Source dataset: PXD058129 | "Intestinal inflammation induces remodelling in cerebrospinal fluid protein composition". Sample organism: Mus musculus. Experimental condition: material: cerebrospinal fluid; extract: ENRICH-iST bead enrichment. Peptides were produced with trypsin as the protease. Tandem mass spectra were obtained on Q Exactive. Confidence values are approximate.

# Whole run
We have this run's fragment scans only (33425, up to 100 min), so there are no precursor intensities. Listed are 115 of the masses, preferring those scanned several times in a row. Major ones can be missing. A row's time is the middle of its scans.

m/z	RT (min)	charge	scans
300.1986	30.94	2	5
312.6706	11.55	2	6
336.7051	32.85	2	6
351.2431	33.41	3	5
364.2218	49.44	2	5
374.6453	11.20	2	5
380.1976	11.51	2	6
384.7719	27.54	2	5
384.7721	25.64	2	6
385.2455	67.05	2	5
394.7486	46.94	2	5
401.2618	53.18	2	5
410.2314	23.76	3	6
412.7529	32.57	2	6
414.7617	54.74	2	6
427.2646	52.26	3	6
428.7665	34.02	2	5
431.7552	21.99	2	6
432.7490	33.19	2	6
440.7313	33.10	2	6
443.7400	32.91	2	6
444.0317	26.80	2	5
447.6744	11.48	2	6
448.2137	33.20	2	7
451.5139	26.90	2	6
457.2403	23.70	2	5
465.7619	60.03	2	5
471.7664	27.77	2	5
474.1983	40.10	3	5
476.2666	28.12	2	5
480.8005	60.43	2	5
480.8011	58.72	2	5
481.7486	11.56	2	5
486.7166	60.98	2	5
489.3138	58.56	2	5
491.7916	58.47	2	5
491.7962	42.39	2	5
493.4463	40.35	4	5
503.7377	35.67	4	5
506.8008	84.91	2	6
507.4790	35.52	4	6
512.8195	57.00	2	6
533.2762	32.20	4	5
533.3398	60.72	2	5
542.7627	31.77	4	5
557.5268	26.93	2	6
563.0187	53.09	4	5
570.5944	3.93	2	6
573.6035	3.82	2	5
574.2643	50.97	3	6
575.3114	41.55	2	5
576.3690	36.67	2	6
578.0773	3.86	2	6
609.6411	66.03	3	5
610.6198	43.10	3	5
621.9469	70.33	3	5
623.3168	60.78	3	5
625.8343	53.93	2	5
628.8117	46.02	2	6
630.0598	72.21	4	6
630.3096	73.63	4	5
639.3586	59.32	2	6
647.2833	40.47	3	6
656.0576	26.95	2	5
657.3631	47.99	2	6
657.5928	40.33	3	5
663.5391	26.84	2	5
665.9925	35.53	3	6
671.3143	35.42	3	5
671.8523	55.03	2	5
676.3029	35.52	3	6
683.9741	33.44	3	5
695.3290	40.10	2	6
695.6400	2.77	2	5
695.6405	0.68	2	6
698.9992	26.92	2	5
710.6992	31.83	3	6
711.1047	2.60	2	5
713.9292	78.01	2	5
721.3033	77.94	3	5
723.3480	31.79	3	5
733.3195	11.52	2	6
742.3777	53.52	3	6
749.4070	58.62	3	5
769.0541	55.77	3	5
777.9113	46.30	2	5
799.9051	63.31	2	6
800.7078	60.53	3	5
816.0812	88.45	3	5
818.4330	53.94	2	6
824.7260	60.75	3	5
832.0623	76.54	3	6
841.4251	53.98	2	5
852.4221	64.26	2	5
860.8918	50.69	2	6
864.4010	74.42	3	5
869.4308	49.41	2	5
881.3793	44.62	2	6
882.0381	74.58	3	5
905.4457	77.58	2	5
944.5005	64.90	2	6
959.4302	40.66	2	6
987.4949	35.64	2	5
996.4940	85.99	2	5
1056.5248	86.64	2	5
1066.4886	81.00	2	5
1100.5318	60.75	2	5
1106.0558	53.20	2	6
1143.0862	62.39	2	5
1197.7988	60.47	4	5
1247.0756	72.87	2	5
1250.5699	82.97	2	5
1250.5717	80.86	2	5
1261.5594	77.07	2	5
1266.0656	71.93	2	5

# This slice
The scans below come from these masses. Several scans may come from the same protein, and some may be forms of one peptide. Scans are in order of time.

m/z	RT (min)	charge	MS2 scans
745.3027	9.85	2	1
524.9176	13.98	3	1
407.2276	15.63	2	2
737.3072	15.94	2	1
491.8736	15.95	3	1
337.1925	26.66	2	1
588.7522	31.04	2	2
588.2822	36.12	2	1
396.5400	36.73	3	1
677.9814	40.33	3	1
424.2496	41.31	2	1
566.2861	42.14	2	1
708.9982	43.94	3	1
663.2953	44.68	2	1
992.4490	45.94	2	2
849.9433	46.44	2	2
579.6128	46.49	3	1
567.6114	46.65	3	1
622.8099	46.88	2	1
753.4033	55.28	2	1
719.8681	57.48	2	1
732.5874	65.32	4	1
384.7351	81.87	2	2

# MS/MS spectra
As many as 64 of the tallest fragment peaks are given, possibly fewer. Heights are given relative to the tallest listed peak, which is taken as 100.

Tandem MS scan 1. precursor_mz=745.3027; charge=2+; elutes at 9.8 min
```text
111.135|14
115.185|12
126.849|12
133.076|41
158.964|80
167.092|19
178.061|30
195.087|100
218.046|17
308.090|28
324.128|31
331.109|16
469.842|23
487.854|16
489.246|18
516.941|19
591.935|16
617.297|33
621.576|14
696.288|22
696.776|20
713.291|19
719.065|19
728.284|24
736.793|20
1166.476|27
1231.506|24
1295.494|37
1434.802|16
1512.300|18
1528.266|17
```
Shortlist:
  GHEDTM(ox)ADQEANR - good
Protein: Serum amyloid A-2 protein (Saa2, P05367)
Fragment annotation:
- y4, 489.25
- y5, 617.30
- y10, 1166.48
- y11, 1295.49
- b2, 195.09
- b3, 324.13
- y11-CH4SO, 1231.51
- a2, 167.09
- precursor-NH3++, 736.79

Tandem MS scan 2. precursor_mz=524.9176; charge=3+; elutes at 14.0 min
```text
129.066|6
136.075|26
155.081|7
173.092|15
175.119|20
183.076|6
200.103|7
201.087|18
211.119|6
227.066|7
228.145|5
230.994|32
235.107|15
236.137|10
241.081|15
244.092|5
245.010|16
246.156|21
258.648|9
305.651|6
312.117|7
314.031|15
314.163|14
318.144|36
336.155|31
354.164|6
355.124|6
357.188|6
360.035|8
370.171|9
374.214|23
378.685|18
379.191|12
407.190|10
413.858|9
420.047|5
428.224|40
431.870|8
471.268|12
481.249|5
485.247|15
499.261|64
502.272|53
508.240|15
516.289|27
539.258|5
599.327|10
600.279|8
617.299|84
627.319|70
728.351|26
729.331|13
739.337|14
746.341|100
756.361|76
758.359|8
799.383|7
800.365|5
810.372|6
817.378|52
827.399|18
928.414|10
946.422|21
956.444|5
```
Shortlist:
  ARAEAQEAEDQQAR - firm
Protein: ProSAAS (Pcsk1n, Q9QXV0)
Fragment annotation:
- y1, 175.12
- y2, 246.16
- y3, 374.21
- y4, 502.27
- y5, 617.30
- y6, 746.34
- y7, 817.38
- y8, 946.42
- b2, 228.15
- b4, 428.22
- b5, 499.26
- b6, 627.32
- b6++, 314.16
- b7, 756.36
- b7++, 378.69
- b8, 827.40
- b9, 956.44
- y3-NH3, 357.19
- y4-NH3, 485.25
- y8-H2O, 928.41
- b2-NH3, 211.12
- b5-H2O, 481.25
- b6-NH3++, 305.65
- b7-NH3, 739.34
- b7-NH3++, 370.17
- b8-NH3, 810.37
- a5, 471.27
- a6, 599.33
- internal-AE-CO, 173.09
- internal-AE-H2O, 183.08
- internal-AQ, 200.10
- internal-AE, 201.09
- internal-DQ, 244.09

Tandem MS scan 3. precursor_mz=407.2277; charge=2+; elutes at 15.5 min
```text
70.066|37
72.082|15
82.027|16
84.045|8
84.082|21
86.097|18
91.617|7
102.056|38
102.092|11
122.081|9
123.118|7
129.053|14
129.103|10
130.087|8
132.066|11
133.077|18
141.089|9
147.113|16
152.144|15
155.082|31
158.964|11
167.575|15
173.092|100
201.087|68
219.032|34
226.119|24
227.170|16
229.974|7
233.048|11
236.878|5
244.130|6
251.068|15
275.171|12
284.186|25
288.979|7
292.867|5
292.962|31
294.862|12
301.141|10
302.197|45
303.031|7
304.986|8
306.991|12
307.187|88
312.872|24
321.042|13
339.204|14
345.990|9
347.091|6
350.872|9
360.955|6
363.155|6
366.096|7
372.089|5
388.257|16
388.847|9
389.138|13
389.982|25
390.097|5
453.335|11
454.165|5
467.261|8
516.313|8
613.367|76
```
Shortlist:
  AEPQLQK - firm
Protein: Beta-hexosaminidase subunit beta (Hexb, P20060)
Fragment annotation:
- y1, 147.11
- y2, 275.17
- y3, 388.26
- y4, 516.31
- y5, 613.37
- y5++, 307.19
- b2, 201.09
- y1-H2O, 129.10
- y1-NH3, 130.09
- a2, 173.09
- internal-PQL, 339.20
- internal-PQLQ, 467.26
- immonium P, 70.07
- immonium E-H2O, 84.05
- immonium K-NH3, 84.08
- immonium L/I, 86.10
- immonium E, 102.06

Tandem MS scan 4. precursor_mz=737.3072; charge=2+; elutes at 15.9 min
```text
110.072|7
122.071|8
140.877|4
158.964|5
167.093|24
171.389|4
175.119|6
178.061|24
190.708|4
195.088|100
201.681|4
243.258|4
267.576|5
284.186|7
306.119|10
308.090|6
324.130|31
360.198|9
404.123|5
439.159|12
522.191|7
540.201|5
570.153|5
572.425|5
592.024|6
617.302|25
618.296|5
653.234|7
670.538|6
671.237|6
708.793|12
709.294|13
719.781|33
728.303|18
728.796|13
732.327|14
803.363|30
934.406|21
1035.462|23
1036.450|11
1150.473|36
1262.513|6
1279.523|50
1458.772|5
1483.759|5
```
Relative to scan 1, this peptide measures about 15.99 Da lighter. The peaks in common include that scan's b2, b3 and y5. Moved by the same mass: scan 1's y10 to 1150.47, y11 to 1279.52.
Shortlist:
  GHEDTMADQEANR - firm
Protein: Serum amyloid A-2 protein (Saa2, P05367)
Fragment annotation:
- y1, 175.12
- y3, 360.20
- y5, 617.30
- y6, 732.33
- y7, 803.36
- y8, 934.41
- y9, 1035.46
- y10, 1150.47
- y11, 1279.52
- y12++, 708.79
- b2, 195.09
- b3, 324.13
- b4, 439.16
- b5, 540.20
- b6, 671.24
- b3-H2O, 306.12
- b5-H2O, 522.19
- b6-H2O, 653.23
- a2, 167.09
- precursor-H2O++, 728.30
- precursor-NH3++, 728.80
- immonium H, 110.07
- y12++ isotope, 709.29

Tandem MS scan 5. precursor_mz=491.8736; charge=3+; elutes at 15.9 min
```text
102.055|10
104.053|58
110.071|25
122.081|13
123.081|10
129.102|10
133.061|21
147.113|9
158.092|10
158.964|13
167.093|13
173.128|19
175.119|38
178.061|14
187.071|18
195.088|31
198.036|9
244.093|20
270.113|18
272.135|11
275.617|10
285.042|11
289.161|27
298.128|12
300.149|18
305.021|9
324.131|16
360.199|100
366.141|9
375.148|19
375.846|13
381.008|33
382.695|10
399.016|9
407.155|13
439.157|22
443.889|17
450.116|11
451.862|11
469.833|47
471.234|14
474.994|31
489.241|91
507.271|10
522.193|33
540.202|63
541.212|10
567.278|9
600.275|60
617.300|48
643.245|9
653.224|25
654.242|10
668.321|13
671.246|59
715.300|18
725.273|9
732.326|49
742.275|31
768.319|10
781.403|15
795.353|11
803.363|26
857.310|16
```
The same neutral mass as scan 4, at another charge and at about the same time. Shared peaks include that scan's b4, b5, b6, y1, y3, y5, y6 and y7.
Shortlist:
  GHEDTMADQEANR - firm
Protein: Serum amyloid A-2 protein (Saa2, P05367)
Fragment annotation:
- y1, 175.12
- y2, 289.16
- y3, 360.20
- y4, 489.24
- y5, 617.30
- y6, 732.33
- y7, 803.36
- b2, 195.09
- b3, 324.13
- b4, 439.16
- b5, 540.20
- b6, 671.25
- b7, 742.28
- b8, 857.31
- y1-NH3, 158.09
- y2-NH3, 272.14
- y4-H2O, 471.23
- y5-NH3, 600.28
- y5-H2O++, 300.15
- y6-NH3, 715.30
- b5-H2O, 522.19
- a2, 167.09
- internal-AD, 187.07
- internal-DQ, 244.09
- immonium E, 102.06
- immonium M, 104.05
- immonium H, 110.07

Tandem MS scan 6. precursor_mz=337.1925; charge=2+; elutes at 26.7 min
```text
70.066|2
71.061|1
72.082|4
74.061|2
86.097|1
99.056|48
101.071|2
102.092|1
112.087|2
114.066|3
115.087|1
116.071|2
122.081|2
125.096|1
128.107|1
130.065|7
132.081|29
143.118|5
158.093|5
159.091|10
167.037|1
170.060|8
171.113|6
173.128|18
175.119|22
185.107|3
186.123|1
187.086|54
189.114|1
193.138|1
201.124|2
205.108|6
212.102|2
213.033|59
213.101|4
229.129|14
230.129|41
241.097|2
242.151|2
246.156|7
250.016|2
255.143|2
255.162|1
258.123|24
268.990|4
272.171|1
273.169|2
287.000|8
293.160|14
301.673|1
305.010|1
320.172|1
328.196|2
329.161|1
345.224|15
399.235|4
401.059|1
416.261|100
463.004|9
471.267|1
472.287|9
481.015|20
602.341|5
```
Shortlist: no peptide assigned

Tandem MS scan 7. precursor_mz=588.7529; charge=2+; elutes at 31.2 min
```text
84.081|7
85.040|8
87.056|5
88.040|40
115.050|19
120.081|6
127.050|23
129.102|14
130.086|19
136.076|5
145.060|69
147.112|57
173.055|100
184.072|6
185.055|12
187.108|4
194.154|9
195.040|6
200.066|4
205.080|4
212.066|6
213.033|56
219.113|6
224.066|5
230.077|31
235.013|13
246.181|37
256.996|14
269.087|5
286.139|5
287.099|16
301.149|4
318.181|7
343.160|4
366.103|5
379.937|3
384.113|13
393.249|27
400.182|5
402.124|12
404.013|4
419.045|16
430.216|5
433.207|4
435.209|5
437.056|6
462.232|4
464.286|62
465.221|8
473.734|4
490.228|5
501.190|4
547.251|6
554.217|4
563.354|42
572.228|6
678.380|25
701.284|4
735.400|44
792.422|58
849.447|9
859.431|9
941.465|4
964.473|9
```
Shortlist: unassigned

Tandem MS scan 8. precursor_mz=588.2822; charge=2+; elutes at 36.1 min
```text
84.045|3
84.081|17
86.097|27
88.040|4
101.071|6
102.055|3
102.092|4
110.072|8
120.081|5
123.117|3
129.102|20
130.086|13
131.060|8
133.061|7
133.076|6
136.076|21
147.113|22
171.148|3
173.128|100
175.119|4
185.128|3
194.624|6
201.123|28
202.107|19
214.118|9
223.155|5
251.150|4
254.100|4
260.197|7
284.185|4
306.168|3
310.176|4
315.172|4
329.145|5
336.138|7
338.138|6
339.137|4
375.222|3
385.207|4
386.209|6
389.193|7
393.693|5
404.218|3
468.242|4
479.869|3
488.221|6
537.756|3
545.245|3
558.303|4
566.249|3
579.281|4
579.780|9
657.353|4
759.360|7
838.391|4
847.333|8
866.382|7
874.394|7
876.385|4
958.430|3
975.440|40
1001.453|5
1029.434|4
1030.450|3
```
Shortlist:
  TVTDLENAYK and a sodium ion in place of a proton (+21.982 Da), position not fixed by the fragments - good
Protein: Beta-hexosaminidase subunit beta (Hexb, P20060)
Fragment annotation:
- y1, 147.11
- y2, 310.18
- y6, 759.36
- y7, 874.39
- y8, 975.44
- y8++, 488.22
- y9++, 537.76
- b2, 201.12
- b8, 866.38
- b9, 1029.43
- y1-H2O, 129.10
- y1-NH3, 130.09
- a2, 173.13
- a8, 838.39
- a9, 1001.45
- precursor-H2O++, 579.28
- immonium K-NH3, 84.08
- immonium L/I, 86.10
- immonium D, 88.04
- immonium Y, 136.08

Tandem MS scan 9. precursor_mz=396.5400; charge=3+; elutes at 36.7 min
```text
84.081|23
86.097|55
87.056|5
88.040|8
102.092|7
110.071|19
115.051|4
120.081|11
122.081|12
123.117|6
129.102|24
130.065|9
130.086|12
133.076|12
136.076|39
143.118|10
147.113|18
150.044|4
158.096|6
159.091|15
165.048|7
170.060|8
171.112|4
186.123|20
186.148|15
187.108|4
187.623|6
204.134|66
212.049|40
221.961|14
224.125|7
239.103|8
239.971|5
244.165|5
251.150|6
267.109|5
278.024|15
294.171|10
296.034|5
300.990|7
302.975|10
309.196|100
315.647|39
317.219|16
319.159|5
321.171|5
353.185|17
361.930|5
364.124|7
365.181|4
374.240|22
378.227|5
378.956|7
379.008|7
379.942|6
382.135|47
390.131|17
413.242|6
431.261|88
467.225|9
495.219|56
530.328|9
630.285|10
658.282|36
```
Shortlist:
  DEHLYVGGLGK - firm
Protein: Soluble calcium-activated nucleotidase 1 (Cant1, Q8VCF1)
Fragment annotation:
- y1, 147.11
- y2, 204.13
- y3, 317.22
- y4, 374.24
- y4++, 187.62
- y5, 431.26
- y6, 530.33
- b3, 382.14
- b4, 495.22
- b5, 658.28
- y1-H2O, 129.10
- y1-NH3, 130.09
- y2-H2O, 186.12
- y2-NH3, 187.11
- b3-H2O, 364.12
- a1, 88.04
- a4, 467.23
- a5, 630.29
- internal-GG-CO, 87.06
- internal-GG, 115.05
- internal-GL-CO, 143.12
- internal-GL, 171.11
- internal-HL, 251.15
- internal-EH, 267.11
- immonium K-NH3, 84.08
- immonium L/I, 86.10
- immonium H, 110.07
- immonium Y, 136.08

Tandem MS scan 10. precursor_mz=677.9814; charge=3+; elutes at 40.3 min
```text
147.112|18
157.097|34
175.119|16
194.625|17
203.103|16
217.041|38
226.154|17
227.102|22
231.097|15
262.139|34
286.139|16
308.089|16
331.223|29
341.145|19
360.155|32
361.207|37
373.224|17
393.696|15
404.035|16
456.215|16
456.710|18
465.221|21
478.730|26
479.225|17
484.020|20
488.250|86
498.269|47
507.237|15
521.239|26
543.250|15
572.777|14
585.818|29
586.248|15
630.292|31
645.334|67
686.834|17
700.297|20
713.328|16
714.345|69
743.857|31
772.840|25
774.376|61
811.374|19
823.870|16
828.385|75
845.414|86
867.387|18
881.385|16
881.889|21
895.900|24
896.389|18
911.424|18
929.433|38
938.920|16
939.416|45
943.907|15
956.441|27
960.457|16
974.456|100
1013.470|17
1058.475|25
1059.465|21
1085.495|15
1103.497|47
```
Shortlist:
  KPFDPENTEEAEFHVDK - firm
Protein: Alpha-1-antitrypsin 1-2 (Serpina1b, P22599)
Fragment annotation:
- y1, 147.11
- y2, 262.14
- y3, 361.21
- y4, 498.27
- y5, 645.33
- y6, 774.38
- y7, 845.41
- y8, 974.46
- y9, 1103.50
- y13++, 772.84
- b2, 226.15
- b3, 373.22
- b4, 488.25
- b6, 714.35
- b7, 828.39
- b8, 929.43
- b8++, 465.22
- b9, 1058.48
- y8-H2O, 956.44
- y8-H2O++, 478.73
- y9-H2O, 1085.50
- y9-H2O++, 543.25
- y16-NH3++, 943.91
- b8-H2O, 911.42
- b8-H2O++, 456.22
- b8-NH3++, 456.71
- internal-TE-CO, 203.10
- internal-PE, 227.10
- internal-TE, 231.10
- internal-PEN, 341.15
- internal-PFD, 360.16
- internal-PFDPE, 586.25
- internal-PFDPEN, 700.30

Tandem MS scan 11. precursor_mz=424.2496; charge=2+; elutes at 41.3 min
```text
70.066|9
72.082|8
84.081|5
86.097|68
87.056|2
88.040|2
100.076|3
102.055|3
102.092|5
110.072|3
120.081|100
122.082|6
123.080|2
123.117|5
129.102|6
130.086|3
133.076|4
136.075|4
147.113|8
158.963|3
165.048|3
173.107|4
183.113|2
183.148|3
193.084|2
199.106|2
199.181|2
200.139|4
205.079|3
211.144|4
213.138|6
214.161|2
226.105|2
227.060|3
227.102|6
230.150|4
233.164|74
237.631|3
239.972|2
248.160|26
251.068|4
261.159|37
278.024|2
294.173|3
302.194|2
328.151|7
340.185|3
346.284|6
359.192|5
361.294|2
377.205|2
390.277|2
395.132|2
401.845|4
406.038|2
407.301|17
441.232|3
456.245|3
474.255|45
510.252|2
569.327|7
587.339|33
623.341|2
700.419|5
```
Shortlist:
  FLLPETK - firm
Protein: Soluble calcium-activated nucleotidase 1 (Cant1, Q8VCF1) (or a close relative)
Fragment annotation:
- y1, 147.11
- y2, 248.16
- y3, 377.21
- y4, 474.26
- y4++, 237.63
- y5, 587.34
- y5++, 294.17
- y6, 700.42
- b2, 261.16
- y1-H2O, 129.10
- y1-NH3, 130.09
- y2-H2O, 230.15
- y3-H2O, 359.19
- y4-H2O, 456.25
- y5-H2O, 569.33
- a2, 233.16
- internal-LP-CO, 183.15
- internal-PE-CO, 199.11
- internal-LP, 211.14
- internal-PE, 227.10
- internal-PET, 328.15
- internal-LPE, 340.19
- internal-LPET, 441.23
- immonium P, 70.07
- immonium K-NH3, 84.08
- immonium L/I, 86.10
- immonium E, 102.06
- immonium F, 120.08

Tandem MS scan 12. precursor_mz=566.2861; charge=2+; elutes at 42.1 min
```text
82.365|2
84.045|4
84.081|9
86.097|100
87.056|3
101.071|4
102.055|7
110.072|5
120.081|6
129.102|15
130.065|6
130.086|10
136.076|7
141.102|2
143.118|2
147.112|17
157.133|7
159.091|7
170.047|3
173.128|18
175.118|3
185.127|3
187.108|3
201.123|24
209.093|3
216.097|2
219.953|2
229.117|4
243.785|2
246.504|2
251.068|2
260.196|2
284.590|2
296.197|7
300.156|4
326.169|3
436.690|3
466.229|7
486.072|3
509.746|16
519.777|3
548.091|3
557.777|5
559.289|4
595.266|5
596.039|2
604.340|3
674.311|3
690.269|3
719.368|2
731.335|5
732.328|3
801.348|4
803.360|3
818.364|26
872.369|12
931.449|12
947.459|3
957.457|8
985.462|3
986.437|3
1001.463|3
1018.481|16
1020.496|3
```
Shortlist:
  LSISGDYNLK with a sodium ion in place of a proton (+21.982 Da); the site is not settled - good
Protein: Alpha-1-antitrypsin 1-2 (Serpina1b, P22599)
Fragment annotation:
- y1, 147.11
- y2, 260.20
- y5, 674.31
- y6, 731.34
- y7, 818.36
- y8, 931.45
- y8++, 466.23
- y9, 1018.48
- y9++, 509.75
- b2, 201.12
- b6, 595.27
- b8, 872.37
- b9, 985.46
- y1-H2O, 129.10
- y1-NH3, 130.09
- y9-NH3, 1001.46
- b3-H2O, 296.20
- a2, 173.13
- a9, 957.46
- precursor-NH3++, 557.78
- immonium K-NH3, 84.08
- immonium L/I, 86.10
- immonium N, 87.06
- immonium Y, 136.08

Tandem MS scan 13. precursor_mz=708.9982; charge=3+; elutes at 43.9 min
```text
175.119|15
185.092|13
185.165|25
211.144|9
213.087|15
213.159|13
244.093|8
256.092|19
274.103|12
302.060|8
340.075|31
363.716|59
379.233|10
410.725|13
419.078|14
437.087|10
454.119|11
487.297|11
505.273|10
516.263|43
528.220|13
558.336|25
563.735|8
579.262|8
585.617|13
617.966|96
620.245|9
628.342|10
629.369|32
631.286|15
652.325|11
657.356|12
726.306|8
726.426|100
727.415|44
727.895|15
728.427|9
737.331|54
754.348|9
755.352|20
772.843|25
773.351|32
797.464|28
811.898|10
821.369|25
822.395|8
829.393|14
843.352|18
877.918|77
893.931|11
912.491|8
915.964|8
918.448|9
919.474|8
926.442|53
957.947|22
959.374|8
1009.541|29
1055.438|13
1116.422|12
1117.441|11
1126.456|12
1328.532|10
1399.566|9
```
Shortlist:
  ASDPPLAPDDDPDAPAAQLAR, carrying a sodium ion in place of a proton (+21.982 Da) at an undetermined site - good
Protein: ProSAAS (Pcsk1n, Q9QXV0)
Fragment annotation:
- y1, 175.12
- y4, 487.30
- y5, 558.34
- y6, 629.37
- y7, 726.43
- y7++, 363.72
- y8, 797.46
- y9, 912.49
- y10, 1009.54
- y10++, 505.27
- y12++, 631.29
- y14++, 737.33
- y15++, 772.84
- y16++, 829.39
- y17++, 877.92
- y18++, 926.44
- y18+++, 617.97
- b3, 274.10
- b7, 652.33
- b13, 1328.53
- b14, 1399.57
- b3-H2O, 256.09
- internal-DP-CO, 185.09
- internal-PL, 211.14
- internal-DP, 213.09
- internal-PPLA, 379.23
- y15++ isotope, 773.35

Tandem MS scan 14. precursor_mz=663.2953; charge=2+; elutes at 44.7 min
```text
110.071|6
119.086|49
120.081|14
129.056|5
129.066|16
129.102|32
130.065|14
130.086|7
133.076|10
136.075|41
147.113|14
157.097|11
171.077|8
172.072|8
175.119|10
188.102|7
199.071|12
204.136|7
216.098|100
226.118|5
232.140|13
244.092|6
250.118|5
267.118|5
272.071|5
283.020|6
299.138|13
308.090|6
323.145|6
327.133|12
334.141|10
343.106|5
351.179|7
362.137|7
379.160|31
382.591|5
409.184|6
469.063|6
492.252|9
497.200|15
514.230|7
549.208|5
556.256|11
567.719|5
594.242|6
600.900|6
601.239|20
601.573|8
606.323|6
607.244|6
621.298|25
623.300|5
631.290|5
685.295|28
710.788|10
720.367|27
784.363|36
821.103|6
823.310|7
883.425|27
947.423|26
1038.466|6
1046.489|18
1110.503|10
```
Shortlist:
  TNYYVEFSM(ox)R - firm
Protein: Histidine-rich glycoprotein (Hrg, Q9ESB3)
Fragment annotation:
- y1, 175.12
- y3, 409.18
- y4, 556.26
- y5, 685.30
- y6, 784.36
- y7, 947.42
- y8, 1110.50
- b2, 216.10
- b3, 379.16
- y4-CH4SO, 492.25
- y5-CH4SO, 621.30
- y5-H2O++, 334.14
- y6-CH4SO, 720.37
- y7-CH4SO, 883.43
- y8-CH4SO, 1046.49
- b2-NH3, 199.07
- b3-NH3, 362.14
- a2, 188.10
- precursor-CH4SO++, 631.29
- internal-YY-CO, 299.14
- internal-YY, 327.13
- immonium F, 120.08
- immonium Y, 136.08

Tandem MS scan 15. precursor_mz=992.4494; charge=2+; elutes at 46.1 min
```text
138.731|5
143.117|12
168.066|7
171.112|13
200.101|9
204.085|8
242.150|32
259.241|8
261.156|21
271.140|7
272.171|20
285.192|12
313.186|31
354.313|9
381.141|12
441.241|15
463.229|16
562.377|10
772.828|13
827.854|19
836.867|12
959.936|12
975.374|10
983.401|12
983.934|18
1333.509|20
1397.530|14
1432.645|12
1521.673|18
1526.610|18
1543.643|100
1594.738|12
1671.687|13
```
Shortlist:
  GIAAQPLYTGYC(cam)NYENK + a sodium ion in place of a proton (+21.982 Da) (site open) - tentative
Protein: Beta-hexosaminidase subunit beta (Hexb, P20060), if the peptide is right
Fragment annotation:
- y2, 261.16
- y10, 1333.51
- y12, 1543.64
- y13, 1671.69
- b2, 171.11
- b3, 242.15
- b4, 313.19
- b5, 441.24
- y12-NH3, 1526.61
- a2, 143.12
- a4, 285.19
- precursor-NH3++, 983.93
- internal-AQ, 200.10
- internal-AAQ, 271.14

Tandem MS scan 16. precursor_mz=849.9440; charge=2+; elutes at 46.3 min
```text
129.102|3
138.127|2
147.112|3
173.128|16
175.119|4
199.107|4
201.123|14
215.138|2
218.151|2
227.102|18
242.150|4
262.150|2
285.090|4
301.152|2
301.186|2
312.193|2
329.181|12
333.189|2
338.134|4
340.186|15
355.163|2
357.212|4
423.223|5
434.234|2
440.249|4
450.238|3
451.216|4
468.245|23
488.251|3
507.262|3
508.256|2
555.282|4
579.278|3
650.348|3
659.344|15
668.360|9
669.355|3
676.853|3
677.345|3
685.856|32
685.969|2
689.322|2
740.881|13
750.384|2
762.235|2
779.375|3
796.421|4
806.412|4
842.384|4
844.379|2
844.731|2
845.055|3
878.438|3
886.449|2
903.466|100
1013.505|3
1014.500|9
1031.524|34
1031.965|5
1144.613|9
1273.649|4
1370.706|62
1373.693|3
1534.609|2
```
Shortlist:
  SLQPEIQPFPQTASR - firm
Protein: Histidine-rich glycoprotein (Hrg, Q9ESB3)
Fragment annotation:
- y1, 175.12
- y2, 262.15
- y3, 333.19
- y4, 434.23
- y6, 659.34
- y7, 806.41
- y8, 903.47
- y9, 1031.52
- y10, 1144.61
- y11, 1273.65
- y12, 1370.71
- y12++, 685.86
- b2, 201.12
- b3, 329.18
- b5, 555.28
- b6, 668.36
- b7, 796.42
- y8-NH3, 886.45
- y9-H2O, 1013.51
- y9-NH3, 1014.50
- y9-H2O++, 507.26
- y12-H2O++, 676.85
- y12-NH3++, 677.35
- y13-H2O++, 740.88
- b6-H2O, 650.35
- a2, 173.13
- a3, 301.19
- internal-PE-CO, 199.11
- internal-PE, 227.10
- internal-LQ, 242.15
- internal-QTA, 301.15
- internal-PEI, 340.19
- internal-QPE, 355.16
- internal-LQPE, 468.25

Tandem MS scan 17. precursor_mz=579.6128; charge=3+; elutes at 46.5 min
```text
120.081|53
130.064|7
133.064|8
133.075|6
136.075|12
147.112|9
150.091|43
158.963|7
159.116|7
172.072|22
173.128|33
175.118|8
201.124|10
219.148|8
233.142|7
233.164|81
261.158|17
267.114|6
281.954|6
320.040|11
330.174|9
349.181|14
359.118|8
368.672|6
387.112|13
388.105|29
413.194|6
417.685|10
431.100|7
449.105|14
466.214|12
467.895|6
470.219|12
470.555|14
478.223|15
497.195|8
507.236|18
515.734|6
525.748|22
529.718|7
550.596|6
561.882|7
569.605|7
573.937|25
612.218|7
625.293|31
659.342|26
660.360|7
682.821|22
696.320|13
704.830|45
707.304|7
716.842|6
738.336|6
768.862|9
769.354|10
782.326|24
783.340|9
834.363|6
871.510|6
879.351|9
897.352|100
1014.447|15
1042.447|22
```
Shortlist:
  SLQPEIQPFPQTASR and a calcium ion in place of two protons (+37.947 Da), position not fixed by the fragments - tentative
Protein: Histidine-rich glycoprotein (Hrg, Q9ESB3), if the peptide is right
Fragment annotation:
- y1, 175.12
- y6, 659.34
- y6++, 330.17
- y12++, 704.83
- y12+++, 470.22
- y13++, 768.86
- b2, 201.12
- b7, 834.36
- y12-NH3++, 696.32
- a2, 173.13
- precursor-NH3+++, 573.94
- immonium F, 120.08
- y12+++ isotope, 470.56

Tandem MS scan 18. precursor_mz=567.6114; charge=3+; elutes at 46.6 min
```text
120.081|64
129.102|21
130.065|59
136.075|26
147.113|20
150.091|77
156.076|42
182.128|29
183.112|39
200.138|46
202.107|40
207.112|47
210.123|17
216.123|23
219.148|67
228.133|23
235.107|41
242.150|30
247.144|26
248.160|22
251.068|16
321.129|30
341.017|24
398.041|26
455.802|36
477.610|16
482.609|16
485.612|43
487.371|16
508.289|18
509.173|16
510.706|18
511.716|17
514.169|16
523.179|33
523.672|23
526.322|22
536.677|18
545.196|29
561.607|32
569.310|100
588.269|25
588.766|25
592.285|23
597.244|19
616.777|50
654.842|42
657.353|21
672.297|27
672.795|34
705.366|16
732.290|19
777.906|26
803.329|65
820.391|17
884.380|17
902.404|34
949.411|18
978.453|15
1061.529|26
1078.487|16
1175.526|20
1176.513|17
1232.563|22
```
Shortlist:
  QVLQGPEEDLDHLAH - firm
Protein: Proline-rich acidic protein 1 (Prap1, Q80XD8)
Fragment annotation:
- y1, 156.08
- y5, 592.29
- y6, 705.37
- y7, 820.39
- y9, 1078.49
- y10, 1175.53
- y10++, 588.27
- y11, 1232.56
- y11++, 616.78
- b2, 228.13
- y12-NH3++, 672.30
- b2-H2O, 210.12
- b5-H2O, 508.29
- b9-H2O, 978.45
- b12-NH3++, 672.80
- a2, 200.14
- precursor-H2O+++, 561.61
- y10++ isotope, 588.77

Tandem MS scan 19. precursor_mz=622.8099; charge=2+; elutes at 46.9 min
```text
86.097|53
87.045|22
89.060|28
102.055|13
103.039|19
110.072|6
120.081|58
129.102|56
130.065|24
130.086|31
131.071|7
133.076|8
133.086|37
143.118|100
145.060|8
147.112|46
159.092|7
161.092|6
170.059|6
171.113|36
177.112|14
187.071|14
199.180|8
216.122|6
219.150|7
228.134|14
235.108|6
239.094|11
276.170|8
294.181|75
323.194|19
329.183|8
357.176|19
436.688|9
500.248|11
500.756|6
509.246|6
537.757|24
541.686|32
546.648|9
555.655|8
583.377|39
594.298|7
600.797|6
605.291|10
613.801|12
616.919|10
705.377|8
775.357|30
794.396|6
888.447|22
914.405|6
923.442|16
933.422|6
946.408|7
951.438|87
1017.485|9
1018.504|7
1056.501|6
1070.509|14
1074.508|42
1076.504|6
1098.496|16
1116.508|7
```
Shortlist:
  GLGEISAATEFK with a sodium ion in place of a proton (+21.982 Da); the site is not settled - good
Protein: Neural cell adhesion molecule 1 (Ncam1, P13595)
Fragment annotation:
- y1, 147.11
- y2, 294.18
- y7, 775.36
- y8, 888.45
- y9, 1017.49
- y9++, 509.25
- y10, 1074.51
- y10++, 537.76
- y11++, 594.30
- b2, 171.11
- b3, 228.13
- b4, 357.18
- b10, 951.44
- b11, 1098.50
- y1-H2O, 129.10
- y1-NH3, 130.09
- y2-H2O, 276.17
- y10-H2O, 1056.50
- b10-H2O, 933.42
- a2, 143.12
- a4, 329.18
- a10, 923.44
- a11, 1070.51
- precursor-H2O++, 613.80
- internal-GE, 187.07
- immonium L/I, 86.10
- immonium E, 102.06
- immonium F, 120.08

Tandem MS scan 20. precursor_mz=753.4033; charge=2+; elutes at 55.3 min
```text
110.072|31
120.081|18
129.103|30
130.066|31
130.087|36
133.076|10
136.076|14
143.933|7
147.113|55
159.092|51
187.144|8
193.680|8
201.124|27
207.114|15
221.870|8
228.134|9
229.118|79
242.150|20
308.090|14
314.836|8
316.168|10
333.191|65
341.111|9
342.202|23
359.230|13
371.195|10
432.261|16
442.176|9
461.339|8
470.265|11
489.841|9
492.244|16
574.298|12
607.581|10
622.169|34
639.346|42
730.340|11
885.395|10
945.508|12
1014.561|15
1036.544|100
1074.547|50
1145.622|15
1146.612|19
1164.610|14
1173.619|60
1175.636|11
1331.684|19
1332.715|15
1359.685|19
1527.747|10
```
Shortlist:
  VELQPGTVVEVWK with a sodium ion in place of a proton (+21.982 Da) (unlocalised) - good
Protein: Beta-hexosaminidase subunit beta (Hexb, P20060)
Fragment annotation:
- y1, 147.11
- y2, 333.19
- y3, 432.26
- y9, 1036.54
- y10, 1164.61
- y11++, 639.35
- b2, 229.12
- b3, 342.20
- b4, 470.27
- b10, 1074.55
- b11, 1173.62
- b12, 1359.69
- y1-H2O, 129.10
- y1-NH3, 130.09
- y2-NH3, 316.17
- y10-NH3++, 574.30
- a2, 201.12
- a11, 1145.62
- internal-LQ, 242.15
- internal-ELQ, 371.20
- immonium W, 159.09

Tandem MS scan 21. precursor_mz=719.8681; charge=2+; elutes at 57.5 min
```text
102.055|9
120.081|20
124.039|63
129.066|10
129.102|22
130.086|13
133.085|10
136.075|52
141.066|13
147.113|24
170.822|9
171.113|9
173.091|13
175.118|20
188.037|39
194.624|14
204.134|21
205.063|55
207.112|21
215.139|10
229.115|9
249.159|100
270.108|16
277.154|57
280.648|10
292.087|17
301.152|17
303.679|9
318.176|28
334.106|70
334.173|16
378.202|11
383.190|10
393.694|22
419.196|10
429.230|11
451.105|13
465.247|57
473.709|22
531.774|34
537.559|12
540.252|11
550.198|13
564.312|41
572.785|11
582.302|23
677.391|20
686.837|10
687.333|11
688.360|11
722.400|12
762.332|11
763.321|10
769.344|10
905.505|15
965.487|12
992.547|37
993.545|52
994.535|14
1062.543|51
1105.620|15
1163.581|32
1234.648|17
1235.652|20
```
Shortlist:
  GM(ox)ELSDLIVFNGK - firm
Protein: Soluble calcium-activated nucleotidase 1 (Cant1, Q8VCF1)
Fragment annotation:
- y1, 147.11
- y2, 204.13
- y3, 318.18
- y4, 465.25
- y5, 564.31
- y6, 677.39
- y8, 905.51
- y10, 1105.62
- b2, 205.06
- b3, 334.11
- b7, 762.33
- y1-H2O, 129.10
- y1-NH3, 130.09
- y3-NH3, 301.15
- b2-CH4SO, 141.07
- b3-CH4SO, 270.11
- b4-CH4SO, 383.19
- internal-LSDL, 429.23
- immonium E, 102.06
- immonium F, 120.08

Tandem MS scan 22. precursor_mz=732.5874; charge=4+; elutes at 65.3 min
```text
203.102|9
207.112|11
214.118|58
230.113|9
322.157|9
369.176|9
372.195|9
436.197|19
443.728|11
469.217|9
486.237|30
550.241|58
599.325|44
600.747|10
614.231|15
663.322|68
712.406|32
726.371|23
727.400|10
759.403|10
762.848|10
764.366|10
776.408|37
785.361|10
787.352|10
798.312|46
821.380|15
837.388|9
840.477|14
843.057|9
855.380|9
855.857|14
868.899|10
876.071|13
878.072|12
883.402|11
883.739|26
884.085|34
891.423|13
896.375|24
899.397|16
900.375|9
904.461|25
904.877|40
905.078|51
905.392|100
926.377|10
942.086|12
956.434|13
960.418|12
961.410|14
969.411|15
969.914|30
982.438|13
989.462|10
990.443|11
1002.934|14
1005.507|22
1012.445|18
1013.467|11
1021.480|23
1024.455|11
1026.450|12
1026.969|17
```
Shortlist: no reliable match

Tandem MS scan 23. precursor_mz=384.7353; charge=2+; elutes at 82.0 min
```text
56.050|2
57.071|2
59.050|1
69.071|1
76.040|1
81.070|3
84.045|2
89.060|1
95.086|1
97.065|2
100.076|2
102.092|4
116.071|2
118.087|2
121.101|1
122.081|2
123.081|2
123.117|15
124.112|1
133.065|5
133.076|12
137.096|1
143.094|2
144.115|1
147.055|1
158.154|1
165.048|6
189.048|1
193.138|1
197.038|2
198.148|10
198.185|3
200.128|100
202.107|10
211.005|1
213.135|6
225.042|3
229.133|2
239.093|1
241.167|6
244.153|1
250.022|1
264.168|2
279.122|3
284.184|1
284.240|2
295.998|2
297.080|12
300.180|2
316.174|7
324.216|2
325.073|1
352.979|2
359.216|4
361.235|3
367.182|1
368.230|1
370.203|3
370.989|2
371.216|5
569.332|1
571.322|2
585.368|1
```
Shortlist: no peptide assigned

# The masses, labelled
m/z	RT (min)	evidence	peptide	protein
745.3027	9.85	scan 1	GHEDTM(ox)ADQEANR	Saa2
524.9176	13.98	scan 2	ARAEAQEAEDQQAR	Pcsk1n
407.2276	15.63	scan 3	AEPQLQK	Hexb
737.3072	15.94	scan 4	GHEDTMADQEANR	Saa2
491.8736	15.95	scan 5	GHEDTMADQEANR	Saa2
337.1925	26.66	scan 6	unlabelled	-
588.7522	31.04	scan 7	unlabelled	-
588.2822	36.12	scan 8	TVTDLENAYK with a sodium ion in place of a proton (+21.982 Da); the site is not settled	Hexb
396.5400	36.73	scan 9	DEHLYVGGLGK	Cant1
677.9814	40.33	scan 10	KPFDPENTEEAEFHVDK	Serpina1b
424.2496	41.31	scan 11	FLLPETK	Cant1 (or a close relative)
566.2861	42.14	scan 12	LSISGDYNLK plus a sodium ion in place of a proton (+21.982 Da), site not determined	Serpina1b
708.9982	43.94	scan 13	ASDPPLAPDDDPDAPAAQLAR + a sodium ion in place of a proton (+21.982 Da) (site open)	Pcsk1n
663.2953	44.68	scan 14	TNYYVEFSM(ox)R	Hrg
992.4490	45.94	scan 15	GIAAQPLYTGYC(cam)NYENK + a sodium ion in place of a proton (+21.982 Da) (site open) (only a guess)	Hexb, if the peptide is right
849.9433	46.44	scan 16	SLQPEIQPFPQTASR	Hrg
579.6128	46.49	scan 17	SLQPEIQPFPQTASR, carrying a calcium ion in place of two protons (+37.947 Da) at an undetermined site (only a guess)	Hrg, if the peptide is right
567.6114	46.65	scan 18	QVLQGPEEDLDHLAH	Prap1
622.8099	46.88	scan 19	GLGEISAATEFK plus a sodium ion in place of a proton (+21.982 Da), site not determined	Ncam1
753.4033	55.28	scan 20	VELQPGTVVEVWK with a sodium ion in place of a proton (+21.982 Da) (unlocalised)	Hexb
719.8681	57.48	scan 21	GM(ox)ELSDLIVFNGK	Cant1
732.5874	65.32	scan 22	unlabelled	-
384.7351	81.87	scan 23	unlabelled	-

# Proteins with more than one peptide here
- Scans 2 and 13: 2 peptides of ProSAAS (Pcsk1n, Q9QXV0). These scans cover residues 91-104 and 118-138 of its 258 residues.
- Scans 3, 8 and 20: 3 peptides of Beta-hexosaminidase subunit beta (Hexb, P20060). These scans cover residues 99-105, 392-404 and 497-506 of its 536 residues. Scan 15 may belong here too.
- Scans 9, 11 and 21: 3 peptides of Soluble calcium-activated nucleotidase 1 (Cant1, Q8VCF1). These scans cover residues 166-178, 223-233 and 385-391 of its 403 residues. 1 of the peptides could also come from a close relative.
- Scans 10 and 12: 2 peptides of Alpha-1-antitrypsin 1-2 (Serpina1b, P22599). These scans cover residues 214-230 and 309-318 of its 413 residues.
- Scans 14 and 16: 2 peptides of Histidine-rich glycoprotein (Hrg, Q9ESB3). These scans cover residues 190-199 and 488-502 of its 525 residues. Scan 17 may belong here too.